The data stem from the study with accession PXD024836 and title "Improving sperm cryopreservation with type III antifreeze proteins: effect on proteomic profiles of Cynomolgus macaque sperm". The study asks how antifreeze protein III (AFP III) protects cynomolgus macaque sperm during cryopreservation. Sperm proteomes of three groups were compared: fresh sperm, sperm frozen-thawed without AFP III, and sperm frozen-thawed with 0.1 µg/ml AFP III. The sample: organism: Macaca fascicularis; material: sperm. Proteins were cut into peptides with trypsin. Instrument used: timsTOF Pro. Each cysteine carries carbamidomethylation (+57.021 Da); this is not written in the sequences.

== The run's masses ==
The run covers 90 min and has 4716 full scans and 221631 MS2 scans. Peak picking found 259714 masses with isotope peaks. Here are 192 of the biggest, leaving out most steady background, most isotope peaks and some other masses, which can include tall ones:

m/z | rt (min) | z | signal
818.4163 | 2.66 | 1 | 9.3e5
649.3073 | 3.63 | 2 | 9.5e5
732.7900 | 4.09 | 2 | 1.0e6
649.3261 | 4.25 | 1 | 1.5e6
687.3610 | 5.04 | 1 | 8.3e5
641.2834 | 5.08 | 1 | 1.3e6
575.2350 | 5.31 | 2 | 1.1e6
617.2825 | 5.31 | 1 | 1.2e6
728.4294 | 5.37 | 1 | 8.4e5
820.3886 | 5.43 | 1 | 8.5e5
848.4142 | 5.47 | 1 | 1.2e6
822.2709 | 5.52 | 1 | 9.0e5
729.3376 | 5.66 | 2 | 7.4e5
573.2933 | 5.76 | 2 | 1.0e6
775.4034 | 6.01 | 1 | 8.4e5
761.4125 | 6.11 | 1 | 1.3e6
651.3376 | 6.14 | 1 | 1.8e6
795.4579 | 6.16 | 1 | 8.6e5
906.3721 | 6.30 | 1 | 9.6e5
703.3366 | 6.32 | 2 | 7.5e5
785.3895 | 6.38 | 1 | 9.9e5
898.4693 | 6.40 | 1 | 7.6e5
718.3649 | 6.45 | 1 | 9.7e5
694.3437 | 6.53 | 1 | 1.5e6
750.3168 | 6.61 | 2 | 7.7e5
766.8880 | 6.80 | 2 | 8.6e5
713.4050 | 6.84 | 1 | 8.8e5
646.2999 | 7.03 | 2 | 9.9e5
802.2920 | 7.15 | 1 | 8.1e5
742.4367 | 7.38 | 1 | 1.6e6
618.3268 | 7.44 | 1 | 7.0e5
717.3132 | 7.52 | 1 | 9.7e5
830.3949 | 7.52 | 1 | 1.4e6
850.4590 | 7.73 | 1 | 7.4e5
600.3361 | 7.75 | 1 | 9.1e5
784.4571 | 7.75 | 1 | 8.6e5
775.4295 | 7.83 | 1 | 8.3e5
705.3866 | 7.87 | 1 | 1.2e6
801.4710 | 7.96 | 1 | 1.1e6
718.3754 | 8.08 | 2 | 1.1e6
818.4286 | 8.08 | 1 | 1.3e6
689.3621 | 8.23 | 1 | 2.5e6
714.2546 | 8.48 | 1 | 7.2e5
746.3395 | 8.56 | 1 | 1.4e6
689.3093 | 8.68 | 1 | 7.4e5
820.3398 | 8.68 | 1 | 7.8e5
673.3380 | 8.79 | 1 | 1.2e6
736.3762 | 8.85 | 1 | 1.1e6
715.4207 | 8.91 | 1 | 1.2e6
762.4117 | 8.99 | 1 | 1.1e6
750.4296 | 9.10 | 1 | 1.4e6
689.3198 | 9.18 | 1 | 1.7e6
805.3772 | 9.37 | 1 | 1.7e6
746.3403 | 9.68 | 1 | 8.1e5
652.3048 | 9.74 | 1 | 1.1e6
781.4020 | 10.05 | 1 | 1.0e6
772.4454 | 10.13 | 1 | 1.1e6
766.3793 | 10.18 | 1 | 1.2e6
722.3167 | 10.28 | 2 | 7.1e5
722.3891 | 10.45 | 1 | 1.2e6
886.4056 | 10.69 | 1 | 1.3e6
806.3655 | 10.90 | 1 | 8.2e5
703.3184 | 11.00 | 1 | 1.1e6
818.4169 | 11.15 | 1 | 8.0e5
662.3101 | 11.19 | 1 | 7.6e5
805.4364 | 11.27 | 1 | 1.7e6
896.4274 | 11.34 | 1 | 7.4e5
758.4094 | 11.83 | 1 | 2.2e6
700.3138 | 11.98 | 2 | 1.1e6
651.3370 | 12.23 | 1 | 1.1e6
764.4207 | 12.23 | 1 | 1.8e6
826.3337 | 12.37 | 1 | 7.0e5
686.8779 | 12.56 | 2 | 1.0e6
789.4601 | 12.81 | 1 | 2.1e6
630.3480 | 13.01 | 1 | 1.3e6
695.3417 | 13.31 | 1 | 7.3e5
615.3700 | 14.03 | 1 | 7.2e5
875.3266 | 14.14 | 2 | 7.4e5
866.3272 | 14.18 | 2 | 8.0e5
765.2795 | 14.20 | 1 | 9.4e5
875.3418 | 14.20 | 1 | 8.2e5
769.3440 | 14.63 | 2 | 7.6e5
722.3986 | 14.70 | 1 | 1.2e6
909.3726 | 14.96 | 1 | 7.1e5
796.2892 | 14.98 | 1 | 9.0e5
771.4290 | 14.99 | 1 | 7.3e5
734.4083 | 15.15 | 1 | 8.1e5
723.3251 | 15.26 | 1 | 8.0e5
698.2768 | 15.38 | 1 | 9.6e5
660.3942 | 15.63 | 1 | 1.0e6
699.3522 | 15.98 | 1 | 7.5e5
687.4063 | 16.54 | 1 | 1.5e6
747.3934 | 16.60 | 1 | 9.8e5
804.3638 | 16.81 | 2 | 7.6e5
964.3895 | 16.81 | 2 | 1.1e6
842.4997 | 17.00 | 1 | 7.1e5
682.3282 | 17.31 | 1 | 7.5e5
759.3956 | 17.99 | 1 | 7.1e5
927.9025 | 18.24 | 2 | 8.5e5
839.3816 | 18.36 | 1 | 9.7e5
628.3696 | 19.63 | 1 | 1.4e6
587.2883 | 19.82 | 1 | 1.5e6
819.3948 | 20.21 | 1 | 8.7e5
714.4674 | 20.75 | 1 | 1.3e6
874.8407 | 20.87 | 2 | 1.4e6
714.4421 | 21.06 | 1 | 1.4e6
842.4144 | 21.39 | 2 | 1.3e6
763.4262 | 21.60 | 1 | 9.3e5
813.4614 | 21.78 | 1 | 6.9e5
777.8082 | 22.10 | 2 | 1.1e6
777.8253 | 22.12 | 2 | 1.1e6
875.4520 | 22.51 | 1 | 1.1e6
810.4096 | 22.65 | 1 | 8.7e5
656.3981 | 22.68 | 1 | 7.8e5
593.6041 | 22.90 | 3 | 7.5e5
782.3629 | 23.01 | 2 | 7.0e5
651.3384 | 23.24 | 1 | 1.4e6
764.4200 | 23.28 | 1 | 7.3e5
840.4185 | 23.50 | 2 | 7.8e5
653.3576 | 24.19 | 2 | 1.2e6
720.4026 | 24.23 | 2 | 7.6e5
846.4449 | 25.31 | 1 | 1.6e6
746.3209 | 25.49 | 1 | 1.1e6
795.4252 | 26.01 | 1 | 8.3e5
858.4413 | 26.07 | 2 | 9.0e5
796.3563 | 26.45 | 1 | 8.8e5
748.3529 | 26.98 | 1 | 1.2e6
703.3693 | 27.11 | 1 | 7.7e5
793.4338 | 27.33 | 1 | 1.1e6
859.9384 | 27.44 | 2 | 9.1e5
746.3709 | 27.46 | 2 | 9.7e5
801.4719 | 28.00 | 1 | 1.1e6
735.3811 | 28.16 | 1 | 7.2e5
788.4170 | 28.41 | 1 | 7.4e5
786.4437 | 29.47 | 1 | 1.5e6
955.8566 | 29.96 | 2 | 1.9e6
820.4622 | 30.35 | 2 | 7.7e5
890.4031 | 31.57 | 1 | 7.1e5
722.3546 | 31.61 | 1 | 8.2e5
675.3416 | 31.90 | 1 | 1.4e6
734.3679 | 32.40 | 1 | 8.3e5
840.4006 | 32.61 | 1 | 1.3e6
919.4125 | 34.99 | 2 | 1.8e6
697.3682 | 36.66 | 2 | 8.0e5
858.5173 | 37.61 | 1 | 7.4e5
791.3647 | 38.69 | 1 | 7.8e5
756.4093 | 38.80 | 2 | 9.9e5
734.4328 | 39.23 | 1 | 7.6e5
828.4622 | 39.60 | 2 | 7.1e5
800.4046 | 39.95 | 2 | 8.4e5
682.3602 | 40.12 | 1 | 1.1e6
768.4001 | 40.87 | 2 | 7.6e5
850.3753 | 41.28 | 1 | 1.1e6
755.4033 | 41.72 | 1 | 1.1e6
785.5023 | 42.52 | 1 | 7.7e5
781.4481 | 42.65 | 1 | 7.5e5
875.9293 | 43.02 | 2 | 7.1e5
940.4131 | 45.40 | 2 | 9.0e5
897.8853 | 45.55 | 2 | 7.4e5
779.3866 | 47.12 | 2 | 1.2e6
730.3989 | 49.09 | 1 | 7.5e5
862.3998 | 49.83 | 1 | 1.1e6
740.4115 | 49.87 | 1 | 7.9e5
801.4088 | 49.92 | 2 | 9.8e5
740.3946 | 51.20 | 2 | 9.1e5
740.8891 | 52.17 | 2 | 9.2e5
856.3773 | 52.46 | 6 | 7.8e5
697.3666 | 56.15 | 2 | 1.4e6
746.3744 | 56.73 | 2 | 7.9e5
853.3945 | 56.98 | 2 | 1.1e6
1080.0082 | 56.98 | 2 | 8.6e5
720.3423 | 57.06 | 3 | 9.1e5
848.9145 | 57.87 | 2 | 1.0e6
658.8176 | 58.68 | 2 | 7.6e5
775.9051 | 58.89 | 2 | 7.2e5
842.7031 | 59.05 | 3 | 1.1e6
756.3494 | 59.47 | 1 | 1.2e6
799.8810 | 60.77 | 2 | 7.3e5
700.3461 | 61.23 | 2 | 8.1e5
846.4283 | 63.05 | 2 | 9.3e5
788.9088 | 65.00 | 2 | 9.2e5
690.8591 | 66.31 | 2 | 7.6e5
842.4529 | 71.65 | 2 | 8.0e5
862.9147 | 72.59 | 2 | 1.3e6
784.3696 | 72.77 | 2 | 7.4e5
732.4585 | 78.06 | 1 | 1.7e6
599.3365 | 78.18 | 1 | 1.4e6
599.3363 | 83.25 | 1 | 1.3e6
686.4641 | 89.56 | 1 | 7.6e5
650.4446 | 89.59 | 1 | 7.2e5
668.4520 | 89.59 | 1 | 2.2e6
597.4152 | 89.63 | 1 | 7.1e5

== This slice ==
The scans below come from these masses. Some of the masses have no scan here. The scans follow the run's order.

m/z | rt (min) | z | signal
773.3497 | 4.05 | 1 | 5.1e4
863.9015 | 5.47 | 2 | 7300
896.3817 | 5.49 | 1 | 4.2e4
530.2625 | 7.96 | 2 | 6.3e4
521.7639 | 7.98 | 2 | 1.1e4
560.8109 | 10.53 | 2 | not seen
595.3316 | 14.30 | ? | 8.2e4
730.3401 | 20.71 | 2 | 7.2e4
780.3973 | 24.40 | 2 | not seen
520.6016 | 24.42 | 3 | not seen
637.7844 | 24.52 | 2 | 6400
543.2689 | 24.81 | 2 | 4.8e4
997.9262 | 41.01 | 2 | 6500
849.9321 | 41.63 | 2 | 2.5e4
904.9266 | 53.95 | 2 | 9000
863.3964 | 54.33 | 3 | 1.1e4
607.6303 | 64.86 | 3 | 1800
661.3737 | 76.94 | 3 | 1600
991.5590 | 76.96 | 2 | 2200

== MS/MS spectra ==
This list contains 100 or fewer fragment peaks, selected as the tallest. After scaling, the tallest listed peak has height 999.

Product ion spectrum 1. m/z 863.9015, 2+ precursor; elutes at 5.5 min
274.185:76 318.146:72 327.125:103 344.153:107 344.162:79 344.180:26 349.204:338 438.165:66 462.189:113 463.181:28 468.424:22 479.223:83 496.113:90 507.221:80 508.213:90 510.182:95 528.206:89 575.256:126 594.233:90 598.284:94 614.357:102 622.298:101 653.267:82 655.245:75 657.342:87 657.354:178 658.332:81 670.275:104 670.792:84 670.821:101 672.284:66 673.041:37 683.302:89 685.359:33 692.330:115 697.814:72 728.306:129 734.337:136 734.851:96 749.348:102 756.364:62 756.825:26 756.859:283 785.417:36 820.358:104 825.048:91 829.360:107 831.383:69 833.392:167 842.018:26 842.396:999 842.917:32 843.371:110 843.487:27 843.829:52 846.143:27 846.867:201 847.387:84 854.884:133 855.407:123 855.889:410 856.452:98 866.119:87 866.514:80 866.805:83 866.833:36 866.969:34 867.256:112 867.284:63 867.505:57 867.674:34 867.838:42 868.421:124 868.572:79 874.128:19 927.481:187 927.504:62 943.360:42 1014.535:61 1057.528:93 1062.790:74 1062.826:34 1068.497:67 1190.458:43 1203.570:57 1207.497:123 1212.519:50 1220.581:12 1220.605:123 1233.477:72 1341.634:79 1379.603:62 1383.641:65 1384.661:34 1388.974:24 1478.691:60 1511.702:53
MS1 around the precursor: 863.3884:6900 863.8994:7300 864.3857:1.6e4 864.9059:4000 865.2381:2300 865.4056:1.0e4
Candidate: SQQYYSNAQHK[Carbamyl]TTK (confidence 85%)
Peaks accounted for: 327.125 is b3-NH3, 344.153 is b3, 349.204 is y3, 657.354 is y5, 670.275 is b5, 692.330 is y11^2, 756.364 is y12^2, 785.417 is y6, 856.452 is y7, 1057.528 is y9, 1203.570 is y10-NH3, 1207.497 is b10, 1220.581 is y10, 1383.641 is y11, 1511.702 is y12

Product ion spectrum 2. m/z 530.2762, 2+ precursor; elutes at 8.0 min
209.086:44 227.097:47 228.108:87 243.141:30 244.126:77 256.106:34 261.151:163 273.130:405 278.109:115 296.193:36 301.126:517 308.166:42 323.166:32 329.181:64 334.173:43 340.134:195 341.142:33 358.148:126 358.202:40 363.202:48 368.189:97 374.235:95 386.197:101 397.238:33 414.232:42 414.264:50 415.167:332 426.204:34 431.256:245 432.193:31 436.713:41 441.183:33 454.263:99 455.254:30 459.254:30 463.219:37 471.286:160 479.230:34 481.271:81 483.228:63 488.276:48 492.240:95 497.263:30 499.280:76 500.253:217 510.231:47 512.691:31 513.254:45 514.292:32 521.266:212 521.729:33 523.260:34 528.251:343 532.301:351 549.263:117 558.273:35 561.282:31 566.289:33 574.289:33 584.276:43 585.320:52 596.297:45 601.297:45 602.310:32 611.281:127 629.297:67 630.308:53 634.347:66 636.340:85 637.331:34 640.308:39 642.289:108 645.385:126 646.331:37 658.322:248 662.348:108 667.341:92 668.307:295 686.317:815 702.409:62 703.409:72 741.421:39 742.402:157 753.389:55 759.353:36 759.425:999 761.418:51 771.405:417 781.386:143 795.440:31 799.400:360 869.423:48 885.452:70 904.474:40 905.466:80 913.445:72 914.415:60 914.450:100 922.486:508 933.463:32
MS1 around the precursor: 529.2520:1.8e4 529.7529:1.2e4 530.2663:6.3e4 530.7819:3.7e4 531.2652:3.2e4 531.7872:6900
Candidate: HYGGLTGLNK (confidence 99%)
Peaks accounted for: 243.141 is y2-H2O, 244.126 is y2-NH3, 261.151 is y2, 273.130 is a2, 278.109 is internal YGG, 301.126 is b2, 340.134 is b3-H2O, 358.148 is b3, 374.235 is y3, 386.197 is internal TGLN, 414.232 is y4-NH3, 415.167 is b4, 431.256 is y4, 500.253 is a5, 514.292 is y5-H2O, 521.266 is p-H2O^2, 528.251 is b5, 532.301 is y5, 611.281 is b6-H2O, 629.297 is b6, 645.385 is y6, 658.322 is a7, 668.307 is b7-H2O, 686.317 is b7, 702.409 is y7, 741.421 is y8-H2O, 742.402 is y8-NH3, 759.425 is y8, 771.405 is a8, 781.386 is b8-H2O, 799.400 is b8, 885.452 is a9, 904.474 is y9-H2O, 905.466 is y9-NH3, 913.445 is b9, 922.486 is y9

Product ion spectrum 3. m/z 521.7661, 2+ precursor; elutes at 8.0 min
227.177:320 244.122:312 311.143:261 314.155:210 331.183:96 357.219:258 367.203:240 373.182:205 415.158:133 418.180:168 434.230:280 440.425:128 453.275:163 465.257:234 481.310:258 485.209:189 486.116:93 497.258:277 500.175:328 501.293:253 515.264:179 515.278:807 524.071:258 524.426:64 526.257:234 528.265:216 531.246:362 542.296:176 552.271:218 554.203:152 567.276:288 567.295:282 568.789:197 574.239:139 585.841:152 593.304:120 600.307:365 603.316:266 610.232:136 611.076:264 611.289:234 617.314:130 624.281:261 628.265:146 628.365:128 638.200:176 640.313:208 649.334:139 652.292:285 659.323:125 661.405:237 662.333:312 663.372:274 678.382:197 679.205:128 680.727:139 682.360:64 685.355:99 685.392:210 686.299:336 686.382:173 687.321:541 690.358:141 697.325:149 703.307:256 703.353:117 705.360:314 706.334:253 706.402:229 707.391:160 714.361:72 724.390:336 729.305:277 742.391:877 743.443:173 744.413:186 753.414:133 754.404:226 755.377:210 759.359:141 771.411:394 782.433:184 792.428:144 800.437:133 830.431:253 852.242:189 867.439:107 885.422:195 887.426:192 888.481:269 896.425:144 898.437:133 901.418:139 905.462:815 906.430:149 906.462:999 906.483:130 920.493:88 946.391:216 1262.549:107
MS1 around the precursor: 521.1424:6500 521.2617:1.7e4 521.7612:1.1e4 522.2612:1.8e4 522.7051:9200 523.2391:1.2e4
Candidate: HYGGLTGLN[Ammonia-loss]K (confidence 30%)
Peaks accounted for: 357.219 is y3, 515.278 is y5, 528.265 is b5, 611.289 is b6-H2O, 628.365 is y6, 685.392 is y7, 724.390 is y8-H2O, 896.425 is b9, 905.462 is y9

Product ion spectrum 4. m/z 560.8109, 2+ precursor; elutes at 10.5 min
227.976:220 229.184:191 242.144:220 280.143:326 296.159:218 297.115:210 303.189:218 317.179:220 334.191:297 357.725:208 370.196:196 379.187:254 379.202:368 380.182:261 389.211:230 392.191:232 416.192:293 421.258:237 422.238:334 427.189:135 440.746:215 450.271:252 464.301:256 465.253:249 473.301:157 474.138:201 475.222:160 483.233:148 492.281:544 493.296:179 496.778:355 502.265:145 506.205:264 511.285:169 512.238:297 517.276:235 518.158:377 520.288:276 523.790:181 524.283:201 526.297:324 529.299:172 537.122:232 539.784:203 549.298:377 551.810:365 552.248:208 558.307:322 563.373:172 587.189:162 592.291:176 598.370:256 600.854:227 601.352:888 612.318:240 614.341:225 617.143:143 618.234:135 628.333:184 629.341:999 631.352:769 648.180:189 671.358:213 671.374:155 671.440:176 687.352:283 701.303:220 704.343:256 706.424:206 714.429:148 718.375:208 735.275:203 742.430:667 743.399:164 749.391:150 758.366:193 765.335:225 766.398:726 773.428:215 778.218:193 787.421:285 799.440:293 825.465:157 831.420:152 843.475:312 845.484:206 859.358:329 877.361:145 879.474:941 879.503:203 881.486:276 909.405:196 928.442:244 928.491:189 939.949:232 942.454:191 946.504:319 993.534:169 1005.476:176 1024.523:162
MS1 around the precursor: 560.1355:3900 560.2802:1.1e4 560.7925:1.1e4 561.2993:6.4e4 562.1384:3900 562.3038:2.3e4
Candidate: AGLLHHLTMK (confidence 98%)
Peaks accounted for: 242.144 is b3, 379.202 is y3, 422.238 is b8^2, 483.233 is internal HLTM, 492.281 is y4, 496.778 is y8^2, 551.810 is p-H2O^2, 601.352 is a6, 612.318 is y5-NH3, 629.341 is b6, 714.429 is a7, 742.430 is b7, 766.398 is y6, 825.465 is b8-H2O, 843.475 is b8, 879.474 is y7

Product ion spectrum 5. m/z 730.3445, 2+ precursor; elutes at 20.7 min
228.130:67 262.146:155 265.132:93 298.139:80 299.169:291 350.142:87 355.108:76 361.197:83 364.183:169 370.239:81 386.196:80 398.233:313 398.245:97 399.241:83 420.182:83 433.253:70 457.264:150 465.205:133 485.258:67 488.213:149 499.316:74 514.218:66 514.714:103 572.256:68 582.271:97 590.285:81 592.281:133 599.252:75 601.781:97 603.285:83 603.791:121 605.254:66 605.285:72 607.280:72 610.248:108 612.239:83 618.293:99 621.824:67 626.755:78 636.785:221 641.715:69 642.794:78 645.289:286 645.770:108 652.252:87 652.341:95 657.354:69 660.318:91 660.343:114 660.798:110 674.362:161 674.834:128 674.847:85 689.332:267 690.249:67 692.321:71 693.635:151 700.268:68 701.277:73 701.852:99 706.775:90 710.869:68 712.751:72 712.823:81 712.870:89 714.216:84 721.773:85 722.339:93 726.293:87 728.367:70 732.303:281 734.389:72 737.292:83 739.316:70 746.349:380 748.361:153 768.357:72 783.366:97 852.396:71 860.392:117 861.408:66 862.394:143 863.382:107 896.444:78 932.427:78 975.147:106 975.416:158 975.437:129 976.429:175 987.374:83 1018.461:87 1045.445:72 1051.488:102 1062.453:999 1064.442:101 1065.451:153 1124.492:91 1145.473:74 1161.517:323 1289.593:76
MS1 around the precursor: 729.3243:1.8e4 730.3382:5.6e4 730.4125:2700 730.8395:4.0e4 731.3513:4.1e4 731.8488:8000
Candidate: GIQVSN[Deamidated]NGPCLGSR (confidence 55%); or GIQVSNN[Deamidated]GPCLGSR (confidence 45%)
Peaks accounted for (top candidate): 262.146 is y2, 299.169 is b3, 370.239 is a4, 398.245 is b4, 485.258 is b5, 488.213 is y9^2, 572.256 is y11-H2O^2, 582.271 is b6-H2O, 592.281 is y5, 636.785 is y12-NH3^2, 645.289 is y12^2, 689.332 is y6, 746.349 is y7, 860.392 is y8, 975.437 is y9, 1045.445 is y10-NH3, 1062.453 is y10, 1124.492 is b11-NH3, 1161.517 is y11, 1289.593 is y12

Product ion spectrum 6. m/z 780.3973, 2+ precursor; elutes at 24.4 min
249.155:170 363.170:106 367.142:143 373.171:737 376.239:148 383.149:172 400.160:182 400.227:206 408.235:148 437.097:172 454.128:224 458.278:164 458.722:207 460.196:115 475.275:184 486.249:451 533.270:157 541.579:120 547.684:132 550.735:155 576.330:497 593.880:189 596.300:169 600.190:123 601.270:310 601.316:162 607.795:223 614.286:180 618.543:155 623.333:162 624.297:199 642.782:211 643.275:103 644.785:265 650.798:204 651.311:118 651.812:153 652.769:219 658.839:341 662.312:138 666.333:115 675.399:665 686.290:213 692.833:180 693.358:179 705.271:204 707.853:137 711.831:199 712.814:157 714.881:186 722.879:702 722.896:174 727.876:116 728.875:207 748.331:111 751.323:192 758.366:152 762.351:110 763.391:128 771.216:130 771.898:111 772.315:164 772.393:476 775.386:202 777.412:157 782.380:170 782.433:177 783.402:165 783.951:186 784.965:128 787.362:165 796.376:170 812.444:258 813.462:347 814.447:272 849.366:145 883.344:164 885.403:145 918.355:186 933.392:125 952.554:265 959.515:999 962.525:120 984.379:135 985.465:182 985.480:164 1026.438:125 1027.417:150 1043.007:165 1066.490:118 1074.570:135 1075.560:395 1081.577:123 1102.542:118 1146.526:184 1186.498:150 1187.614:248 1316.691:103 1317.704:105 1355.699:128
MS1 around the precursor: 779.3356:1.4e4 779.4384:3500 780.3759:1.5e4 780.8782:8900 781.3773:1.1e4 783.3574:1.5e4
Candidate: DKEIDFHVTQSLK (confidence 99%)
Peaks accounted for: 373.171 is b3, 400.160 is internal DFH, 475.275 is y4, 486.249 is b4, 576.330 is y5, 601.270 is b5, 650.798 is b11^2, 658.839 is y11^2, 675.399 is y6, 722.896 is y12^2, 748.331 is b6, 771.898 is p-NH3^2, 812.444 is y7, 885.403 is b7, 959.515 is y8, 1074.570 is y9, 1187.614 is y10, 1316.691 is y11, 1317.704 is y11 13C

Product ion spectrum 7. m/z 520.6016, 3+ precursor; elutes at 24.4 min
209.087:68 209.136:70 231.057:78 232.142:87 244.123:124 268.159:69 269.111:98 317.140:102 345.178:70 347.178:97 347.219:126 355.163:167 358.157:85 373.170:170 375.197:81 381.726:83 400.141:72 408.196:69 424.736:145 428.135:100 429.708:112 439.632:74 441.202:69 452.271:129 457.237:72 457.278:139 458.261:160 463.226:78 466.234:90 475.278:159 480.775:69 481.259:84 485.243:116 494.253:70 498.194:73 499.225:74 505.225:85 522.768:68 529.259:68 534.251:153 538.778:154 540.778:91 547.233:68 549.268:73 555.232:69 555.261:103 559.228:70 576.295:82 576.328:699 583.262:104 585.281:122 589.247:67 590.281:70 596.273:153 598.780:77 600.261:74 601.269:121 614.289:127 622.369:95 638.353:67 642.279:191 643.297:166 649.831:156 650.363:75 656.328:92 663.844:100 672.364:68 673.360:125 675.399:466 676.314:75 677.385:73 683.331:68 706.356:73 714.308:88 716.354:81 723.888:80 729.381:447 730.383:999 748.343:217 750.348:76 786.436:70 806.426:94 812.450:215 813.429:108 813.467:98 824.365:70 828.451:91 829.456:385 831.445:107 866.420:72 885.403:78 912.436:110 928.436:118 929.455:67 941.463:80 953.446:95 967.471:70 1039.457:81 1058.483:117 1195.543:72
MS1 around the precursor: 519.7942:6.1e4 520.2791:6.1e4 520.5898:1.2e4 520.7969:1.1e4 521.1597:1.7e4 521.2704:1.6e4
The same neutral mass as scan 6, at another charge and at about the same time. The peaks in common include scan 6's b3, b5, b6, b7, y4, y5, y6 and y7.
Candidate: DKEIDFHVTQSLK (confidence 90%)
Peaks accounted for: 244.123 is b2, 317.140 is internal TQS, 345.178 is a3, 347.219 is y3, 355.163 is b3-H2O, 358.157 is internal EID, 373.170 is b3, 457.278 is y4-H2O, 458.261 is y4-NH3, 466.234 is internal HVTQ, 475.278 is y4, 485.243 is internal FHVT, 499.225 is internal DFHV, 505.225 is internal EIDF, 529.259 is y9-NH3^2, 534.251 is b9-H2O^2, 576.328 is y5, 583.262 is b5-H2O, 598.780 is b10-NH3^2, 601.269 is b5, 649.831 is y11-H2O^2, 675.399 is y6, 748.343 is b6, 812.450 is y7, 885.403 is b7, 1195.543 is b10-H2O

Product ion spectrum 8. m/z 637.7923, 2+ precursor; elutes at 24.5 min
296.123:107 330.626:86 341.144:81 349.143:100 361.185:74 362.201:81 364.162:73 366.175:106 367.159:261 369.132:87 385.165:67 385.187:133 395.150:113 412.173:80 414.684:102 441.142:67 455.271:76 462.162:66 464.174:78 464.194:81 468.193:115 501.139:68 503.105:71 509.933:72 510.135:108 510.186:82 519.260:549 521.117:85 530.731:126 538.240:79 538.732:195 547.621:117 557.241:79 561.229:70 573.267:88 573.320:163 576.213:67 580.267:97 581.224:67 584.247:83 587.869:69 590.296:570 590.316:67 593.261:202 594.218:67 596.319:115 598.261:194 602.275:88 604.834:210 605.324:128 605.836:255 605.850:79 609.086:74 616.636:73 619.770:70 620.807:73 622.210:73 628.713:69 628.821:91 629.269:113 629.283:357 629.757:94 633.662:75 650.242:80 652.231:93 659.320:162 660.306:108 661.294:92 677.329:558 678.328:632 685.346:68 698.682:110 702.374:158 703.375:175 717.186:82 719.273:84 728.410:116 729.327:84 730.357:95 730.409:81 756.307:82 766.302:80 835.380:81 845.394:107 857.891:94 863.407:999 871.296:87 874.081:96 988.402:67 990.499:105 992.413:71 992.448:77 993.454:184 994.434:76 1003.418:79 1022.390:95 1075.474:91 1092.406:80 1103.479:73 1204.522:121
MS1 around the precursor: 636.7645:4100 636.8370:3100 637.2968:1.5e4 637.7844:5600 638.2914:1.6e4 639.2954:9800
Candidate: AQT[Dehydrated]EWSAGTWR (confidence 85%)
Peaks accounted for: 341.144 is internal QT[Dehydrated]E, 395.150 is b4-NH3, 412.173 is b4, 519.260 is y4, 538.240 is y9^2, 573.267 is y5-NH3, 581.224 is b5-NH3, 590.296 is y5, 593.261 is y10-H2O^2, 598.261 is b5, 602.275 is y10^2, 629.283 is p-NH3^2, 659.320 is y6-H2O, 660.306 is y6-NH3, 677.329 is y6, 845.394 is y7-H2O, 863.407 is y7, 992.448 is y8, 1075.474 is y9

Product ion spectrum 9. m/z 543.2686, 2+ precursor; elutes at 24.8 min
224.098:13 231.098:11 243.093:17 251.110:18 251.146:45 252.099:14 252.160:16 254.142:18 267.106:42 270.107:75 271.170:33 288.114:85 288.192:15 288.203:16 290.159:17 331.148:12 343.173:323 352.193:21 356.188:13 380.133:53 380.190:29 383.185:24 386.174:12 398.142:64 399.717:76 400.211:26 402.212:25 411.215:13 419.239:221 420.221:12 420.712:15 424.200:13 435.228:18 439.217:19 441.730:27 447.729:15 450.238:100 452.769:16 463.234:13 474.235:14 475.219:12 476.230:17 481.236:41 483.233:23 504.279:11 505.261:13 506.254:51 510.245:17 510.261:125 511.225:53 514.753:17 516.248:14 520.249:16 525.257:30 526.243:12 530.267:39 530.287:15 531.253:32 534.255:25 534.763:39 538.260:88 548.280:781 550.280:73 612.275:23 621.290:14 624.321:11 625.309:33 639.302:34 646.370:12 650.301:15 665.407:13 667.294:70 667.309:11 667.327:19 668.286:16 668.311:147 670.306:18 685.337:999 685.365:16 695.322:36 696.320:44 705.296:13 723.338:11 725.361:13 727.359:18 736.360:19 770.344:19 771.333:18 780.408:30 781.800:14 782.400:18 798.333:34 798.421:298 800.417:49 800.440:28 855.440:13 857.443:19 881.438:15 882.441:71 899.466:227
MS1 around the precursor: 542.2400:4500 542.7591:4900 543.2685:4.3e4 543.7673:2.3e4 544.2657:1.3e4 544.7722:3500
Candidate: GETLHEMLR (confidence 99%)
Peaks accounted for: 251.146 is internal LH, 267.106 is internal HE, 270.107 is b3-H2O, 271.170 is y2-NH3, 288.114 is b3, 288.203 is y2, 343.173 is y5^2, 352.193 is internal TLH, 380.133 is internal HEM-H2O, 380.190 is internal LHE, 383.185 is b4-H2O, 398.142 is internal HEM, 399.717 is y6^2, 402.212 is y3-NH3, 419.239 is y3, 441.730 is y7-NH3^2, 450.238 is y7^2, 481.236 is internal ETLH, 506.254 is y8-NH3^2, 510.261 is a5, 511.225 is internal LHEM, 514.753 is y8^2, 520.249 is b5-H2O, 530.267 is y4-H2O, 531.253 is y4-NH3, 534.255 is p-H2O^2, 534.763 is p-NH3^2, 538.260 is b5, 548.280 is y4, 639.302 is a6, 667.309 is b6, 667.327 is y5-H2O, 668.311 is y5-NH3, 685.337 is y5, 770.344 is a7, 780.408 is y6-H2O, 798.333 is b7, 798.421 is y6, 882.441 is y7-NH3, 899.466 is y7

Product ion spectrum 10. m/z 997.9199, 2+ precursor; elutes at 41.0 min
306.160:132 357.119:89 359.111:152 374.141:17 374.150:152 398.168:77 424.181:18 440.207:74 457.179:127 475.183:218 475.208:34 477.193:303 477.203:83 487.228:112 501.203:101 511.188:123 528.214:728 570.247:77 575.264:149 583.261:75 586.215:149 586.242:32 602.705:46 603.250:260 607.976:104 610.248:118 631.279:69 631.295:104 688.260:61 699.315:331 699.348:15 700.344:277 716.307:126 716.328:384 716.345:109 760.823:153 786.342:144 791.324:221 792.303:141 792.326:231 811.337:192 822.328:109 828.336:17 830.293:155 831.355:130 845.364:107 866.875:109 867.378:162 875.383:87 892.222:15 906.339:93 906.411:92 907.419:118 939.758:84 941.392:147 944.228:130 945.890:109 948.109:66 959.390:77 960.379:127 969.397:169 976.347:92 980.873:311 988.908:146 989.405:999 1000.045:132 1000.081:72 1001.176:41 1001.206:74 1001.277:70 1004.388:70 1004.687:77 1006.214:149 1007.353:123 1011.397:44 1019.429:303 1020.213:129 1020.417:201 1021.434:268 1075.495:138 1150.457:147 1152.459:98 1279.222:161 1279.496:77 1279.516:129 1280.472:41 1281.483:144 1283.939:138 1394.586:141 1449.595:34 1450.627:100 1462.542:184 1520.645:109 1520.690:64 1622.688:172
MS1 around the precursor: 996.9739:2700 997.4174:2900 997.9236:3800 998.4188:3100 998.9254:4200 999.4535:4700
Candidate: NMQTAGLEMDICDGHFR (confidence 98%)
Peaks accounted for: 357.119 is b3-NH3, 374.150 is b3, 457.179 is b4-H2O, 528.214 is b5-H2O, 586.215 is b6-NH3, 603.250 is b6, 631.295 is y5, 699.315 is b7-NH3, 716.307 is y12-H2O^2, 716.345 is b7, 760.823 is y13^2, 791.324 is y6, 828.336 is b15-H2O^2, 845.364 is b8, 866.875 is y15-NH3^2, 867.378 is y15-NH3^2 13C, 875.383 is y15^2, 959.390 is b9-NH3, 988.908 is p-H2O^2, 989.405 is p-NH3^2, 1019.429 is y8, 1150.457 is y9, 1279.516 is y10, 1449.595 is y12, 1462.542 is b13-NH3, 1520.645 is y13

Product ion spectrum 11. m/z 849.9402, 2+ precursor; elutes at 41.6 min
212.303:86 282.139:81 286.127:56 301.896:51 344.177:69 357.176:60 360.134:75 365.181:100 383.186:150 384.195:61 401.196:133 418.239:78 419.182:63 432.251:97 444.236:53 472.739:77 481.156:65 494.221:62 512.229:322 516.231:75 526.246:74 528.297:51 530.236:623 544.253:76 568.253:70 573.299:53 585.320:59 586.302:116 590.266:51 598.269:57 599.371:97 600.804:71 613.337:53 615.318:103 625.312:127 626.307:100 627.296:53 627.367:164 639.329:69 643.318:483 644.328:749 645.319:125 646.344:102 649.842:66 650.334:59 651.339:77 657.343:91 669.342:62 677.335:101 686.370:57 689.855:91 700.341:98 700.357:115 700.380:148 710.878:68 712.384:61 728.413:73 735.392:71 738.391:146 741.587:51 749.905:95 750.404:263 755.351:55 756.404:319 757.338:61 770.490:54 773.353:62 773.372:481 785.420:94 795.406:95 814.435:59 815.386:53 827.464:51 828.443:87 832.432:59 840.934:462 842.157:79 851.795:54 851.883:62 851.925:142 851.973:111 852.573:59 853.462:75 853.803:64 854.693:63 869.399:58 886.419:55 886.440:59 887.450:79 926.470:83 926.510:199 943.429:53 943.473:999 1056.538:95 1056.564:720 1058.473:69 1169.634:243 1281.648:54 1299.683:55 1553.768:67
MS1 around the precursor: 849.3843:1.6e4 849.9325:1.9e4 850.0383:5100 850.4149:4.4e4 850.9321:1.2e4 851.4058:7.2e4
Candidate: EAVTEILGIEPDREK (confidence 99%)
Peaks accounted for: 282.139 is b3-H2O, 344.177 is internal TEI, 383.186 is b4-H2O, 401.196 is b4, 432.251 is y3, 512.229 is b5-H2O, 530.236 is b5, 585.320 is y10^2, 625.312 is b6-H2O, 626.307 is y5-H2O, 627.296 is y5-NH3, 643.318 is b6, 644.328 is y5, 649.842 is y11^2, 700.380 is y12^2, 712.384 is b13^2, 728.413 is a7, 738.391 is b7-H2O, 749.905 is y13^2, 755.351 is y6-H2O, 756.404 is b7, 773.372 is y6, 785.420 is y14^2, 795.406 is b8-H2O, 840.934 is p-H2O^2, 886.440 is y7, 926.510 is b9, 943.473 is y8, 1056.564 is y9, 1169.634 is y10, 1281.648 is y11-NH3

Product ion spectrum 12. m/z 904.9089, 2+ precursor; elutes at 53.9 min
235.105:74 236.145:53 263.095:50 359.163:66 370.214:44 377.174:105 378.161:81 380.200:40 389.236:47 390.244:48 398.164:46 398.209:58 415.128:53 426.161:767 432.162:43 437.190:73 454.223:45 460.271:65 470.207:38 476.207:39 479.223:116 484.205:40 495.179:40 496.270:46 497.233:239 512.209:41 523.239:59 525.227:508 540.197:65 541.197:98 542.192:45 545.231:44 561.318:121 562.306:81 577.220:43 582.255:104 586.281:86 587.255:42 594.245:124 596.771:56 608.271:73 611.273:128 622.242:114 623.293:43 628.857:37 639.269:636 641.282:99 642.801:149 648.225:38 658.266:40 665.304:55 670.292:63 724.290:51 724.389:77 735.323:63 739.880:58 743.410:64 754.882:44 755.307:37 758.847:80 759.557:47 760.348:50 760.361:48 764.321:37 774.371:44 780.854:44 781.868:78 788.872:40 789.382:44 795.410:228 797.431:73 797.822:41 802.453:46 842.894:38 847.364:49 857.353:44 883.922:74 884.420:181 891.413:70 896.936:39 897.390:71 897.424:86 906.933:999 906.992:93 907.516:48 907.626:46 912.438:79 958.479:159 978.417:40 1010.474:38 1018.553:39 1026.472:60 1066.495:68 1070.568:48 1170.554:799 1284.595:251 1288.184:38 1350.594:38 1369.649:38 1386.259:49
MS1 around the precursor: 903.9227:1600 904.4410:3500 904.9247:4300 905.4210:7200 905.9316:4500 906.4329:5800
Candidate: FDYVNPDYAYTALEK (confidence 99%)
Peaks accounted for: 235.105 is a2, 378.161 is internal DYV, 389.236 is y3, 398.164 is a3, 398.209 is y7^2, 426.161 is b3, 460.271 is y4, 497.233 is a4, 525.227 is b4, 561.318 is y5, 611.273 is a5, 622.242 is b5-NH3, 639.269 is b5, 642.801 is y11^2, 795.410 is y7, 958.479 is y8, 1170.554 is y10, 1284.595 is y11

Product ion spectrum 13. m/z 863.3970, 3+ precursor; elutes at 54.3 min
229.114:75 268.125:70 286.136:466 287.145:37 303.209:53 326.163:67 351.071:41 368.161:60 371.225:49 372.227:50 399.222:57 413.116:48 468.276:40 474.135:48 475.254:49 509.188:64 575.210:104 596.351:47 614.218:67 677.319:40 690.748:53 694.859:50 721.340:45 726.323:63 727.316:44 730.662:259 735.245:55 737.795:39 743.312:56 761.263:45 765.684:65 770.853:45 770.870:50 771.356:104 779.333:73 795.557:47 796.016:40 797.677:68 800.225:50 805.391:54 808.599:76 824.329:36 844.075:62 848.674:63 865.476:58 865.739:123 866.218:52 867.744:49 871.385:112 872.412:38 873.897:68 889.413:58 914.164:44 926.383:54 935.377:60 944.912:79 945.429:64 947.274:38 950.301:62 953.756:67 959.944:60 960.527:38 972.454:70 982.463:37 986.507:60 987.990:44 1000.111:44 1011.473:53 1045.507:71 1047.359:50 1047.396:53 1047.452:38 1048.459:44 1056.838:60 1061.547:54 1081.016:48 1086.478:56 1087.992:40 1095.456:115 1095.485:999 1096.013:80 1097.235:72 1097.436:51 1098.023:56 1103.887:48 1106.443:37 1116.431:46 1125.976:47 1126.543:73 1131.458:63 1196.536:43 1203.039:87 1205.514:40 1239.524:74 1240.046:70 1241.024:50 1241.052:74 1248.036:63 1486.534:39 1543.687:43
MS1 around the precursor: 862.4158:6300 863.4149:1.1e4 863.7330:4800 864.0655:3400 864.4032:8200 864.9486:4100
Candidate: DLGLPGFFPSQEHEATWEDERK (confidence 90%)
Peaks accounted for: 229.114 is b2, 268.125 is b3-H2O, 286.136 is b3, 303.209 is y2, 371.225 is a4, 399.222 is b4, 779.333 is y12^2, 871.385 is y14^2, 944.912 is y15^2, 945.429 is y7-H2O, 1086.478 is y18-H2O^2, 1095.485 is y18^2

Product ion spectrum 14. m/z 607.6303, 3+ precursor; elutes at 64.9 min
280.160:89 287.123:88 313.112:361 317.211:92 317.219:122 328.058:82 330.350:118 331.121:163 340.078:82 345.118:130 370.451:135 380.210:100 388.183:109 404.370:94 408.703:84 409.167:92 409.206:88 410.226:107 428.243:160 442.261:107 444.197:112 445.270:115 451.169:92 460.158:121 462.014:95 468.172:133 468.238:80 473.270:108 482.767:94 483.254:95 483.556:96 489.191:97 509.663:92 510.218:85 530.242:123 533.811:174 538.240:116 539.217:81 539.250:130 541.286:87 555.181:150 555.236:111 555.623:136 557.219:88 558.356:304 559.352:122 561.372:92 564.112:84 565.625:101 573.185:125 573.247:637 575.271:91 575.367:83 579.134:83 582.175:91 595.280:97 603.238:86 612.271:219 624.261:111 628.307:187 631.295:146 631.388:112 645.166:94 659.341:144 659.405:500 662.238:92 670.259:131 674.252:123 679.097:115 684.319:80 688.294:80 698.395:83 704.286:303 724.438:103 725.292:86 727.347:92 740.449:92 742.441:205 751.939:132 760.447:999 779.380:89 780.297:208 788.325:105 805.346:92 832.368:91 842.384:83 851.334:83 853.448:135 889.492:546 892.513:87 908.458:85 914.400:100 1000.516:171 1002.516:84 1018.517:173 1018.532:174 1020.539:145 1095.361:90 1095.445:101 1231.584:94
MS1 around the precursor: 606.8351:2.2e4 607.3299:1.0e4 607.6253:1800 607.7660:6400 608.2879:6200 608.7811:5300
Candidate: NDTLEMVEETTLQGLK (confidence 99%)
Peaks accounted for: 313.112 is b3-H2O, 317.219 is y3, 331.121 is b3, 428.243 is y4-NH3, 444.197 is b4, 445.270 is y4, 555.236 is b5-H2O, 558.356 is y5, 573.247 is b5, 659.405 is y6, 704.286 is b6, 742.441 is y7-H2O, 760.447 is y7, 889.492 is y8, 1000.516 is y9-H2O, 1018.532 is y9

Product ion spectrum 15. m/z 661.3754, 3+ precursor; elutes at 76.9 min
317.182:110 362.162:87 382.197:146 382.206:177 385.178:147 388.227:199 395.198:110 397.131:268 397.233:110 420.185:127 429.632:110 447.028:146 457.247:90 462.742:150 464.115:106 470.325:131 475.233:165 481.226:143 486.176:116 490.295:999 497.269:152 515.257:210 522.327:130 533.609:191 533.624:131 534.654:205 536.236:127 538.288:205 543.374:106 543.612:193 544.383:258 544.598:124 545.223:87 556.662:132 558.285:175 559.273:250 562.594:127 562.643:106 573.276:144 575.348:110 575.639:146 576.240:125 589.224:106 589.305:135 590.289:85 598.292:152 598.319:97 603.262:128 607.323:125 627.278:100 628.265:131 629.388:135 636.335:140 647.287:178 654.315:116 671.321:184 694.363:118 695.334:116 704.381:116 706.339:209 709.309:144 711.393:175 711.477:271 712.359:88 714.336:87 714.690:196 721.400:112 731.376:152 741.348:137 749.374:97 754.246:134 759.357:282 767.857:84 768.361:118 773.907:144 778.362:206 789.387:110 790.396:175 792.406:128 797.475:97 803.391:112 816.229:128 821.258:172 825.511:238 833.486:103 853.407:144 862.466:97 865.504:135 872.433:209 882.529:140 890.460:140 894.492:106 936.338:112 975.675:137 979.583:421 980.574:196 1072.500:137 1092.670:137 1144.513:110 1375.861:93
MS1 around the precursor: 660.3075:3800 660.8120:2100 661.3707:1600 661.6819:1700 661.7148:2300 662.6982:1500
Candidate: TFAATDGLLLPGNPAIGILK (confidence 90%)
Peaks accounted for: 490.295 is y10^2, 543.374 is y5, 711.477 is y7, 759.357 is b8-H2O, 825.511 is y8, 865.504 is y9-NH3, 872.433 is b9-H2O, 882.529 is y9, 890.460 is b9, 979.583 is y10, 1092.670 is y11, 1375.861 is y14

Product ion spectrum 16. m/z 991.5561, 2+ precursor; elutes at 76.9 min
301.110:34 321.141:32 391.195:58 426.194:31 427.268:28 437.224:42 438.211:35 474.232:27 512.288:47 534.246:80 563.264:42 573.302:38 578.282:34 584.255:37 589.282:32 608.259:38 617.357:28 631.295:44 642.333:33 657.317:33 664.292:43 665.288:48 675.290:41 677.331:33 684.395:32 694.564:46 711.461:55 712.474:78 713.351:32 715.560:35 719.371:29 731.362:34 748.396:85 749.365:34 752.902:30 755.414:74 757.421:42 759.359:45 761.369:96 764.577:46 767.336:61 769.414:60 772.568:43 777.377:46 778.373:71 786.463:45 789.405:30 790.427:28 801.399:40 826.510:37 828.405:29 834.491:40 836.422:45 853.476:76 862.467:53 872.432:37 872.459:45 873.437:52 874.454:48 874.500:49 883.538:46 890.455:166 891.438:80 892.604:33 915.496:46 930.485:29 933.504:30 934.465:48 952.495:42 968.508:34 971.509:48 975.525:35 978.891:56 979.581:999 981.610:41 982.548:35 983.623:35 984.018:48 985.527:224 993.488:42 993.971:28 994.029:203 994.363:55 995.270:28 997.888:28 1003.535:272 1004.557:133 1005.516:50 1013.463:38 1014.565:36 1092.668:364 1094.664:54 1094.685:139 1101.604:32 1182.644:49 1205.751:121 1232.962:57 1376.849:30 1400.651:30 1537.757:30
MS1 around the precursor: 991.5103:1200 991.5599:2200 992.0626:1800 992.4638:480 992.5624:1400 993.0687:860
Same neutral mass as scan 15, in a different charge state and at about the same time. Recurring here: that scan's b9, y7, y10 and y11.
Candidate: TFAATDGLLLPGNPAIGILK (confidence 90%)
Peaks accounted for: 391.195 is b4, 474.232 is b5-H2O, 664.292 is b7, 711.461 is y7, 759.359 is b8-H2O, 777.377 is b8, 872.432 is b9-H2O, 890.455 is b9, 979.581 is y10, 982.548 is p-H2O^2, 985.527 is b10-H2O, 1003.535 is b10, 1092.668 is y11, 1205.751 is y12

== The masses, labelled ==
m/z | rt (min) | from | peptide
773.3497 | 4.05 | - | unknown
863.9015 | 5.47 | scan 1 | SQQYYSNAQHK[Carbamyl]TTK
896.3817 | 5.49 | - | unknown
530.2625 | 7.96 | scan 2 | HYGGLTGLNK
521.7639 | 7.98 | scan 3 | HYGGLTGLN[Ammonia-loss]K (only a guess)
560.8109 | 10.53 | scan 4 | AGLLHHLTMK
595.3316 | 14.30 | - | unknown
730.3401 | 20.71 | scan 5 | GIQVSN[Deamidated]NGPCLGSR (site uncertain)
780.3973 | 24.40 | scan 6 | DKEIDFHVTQSLK
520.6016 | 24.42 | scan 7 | DKEIDFHVTQSLK
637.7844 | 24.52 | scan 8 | AQT[Dehydrated]EWSAGTWR
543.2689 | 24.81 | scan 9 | GETLHEMLR
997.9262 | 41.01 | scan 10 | NMQTAGLEMDICDGHFR
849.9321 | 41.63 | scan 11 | EAVTEILGIEPDREK
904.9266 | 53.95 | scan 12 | FDYVNPDYAYTALEK
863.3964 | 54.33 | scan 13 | DLGLPGFFPSQEHEATWEDERK
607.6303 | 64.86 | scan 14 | NDTLEMVEETTLQGLK
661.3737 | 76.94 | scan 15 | TFAATDGLLLPGNPAIGILK
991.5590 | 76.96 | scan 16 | TFAATDGLLLPGNPAIGILK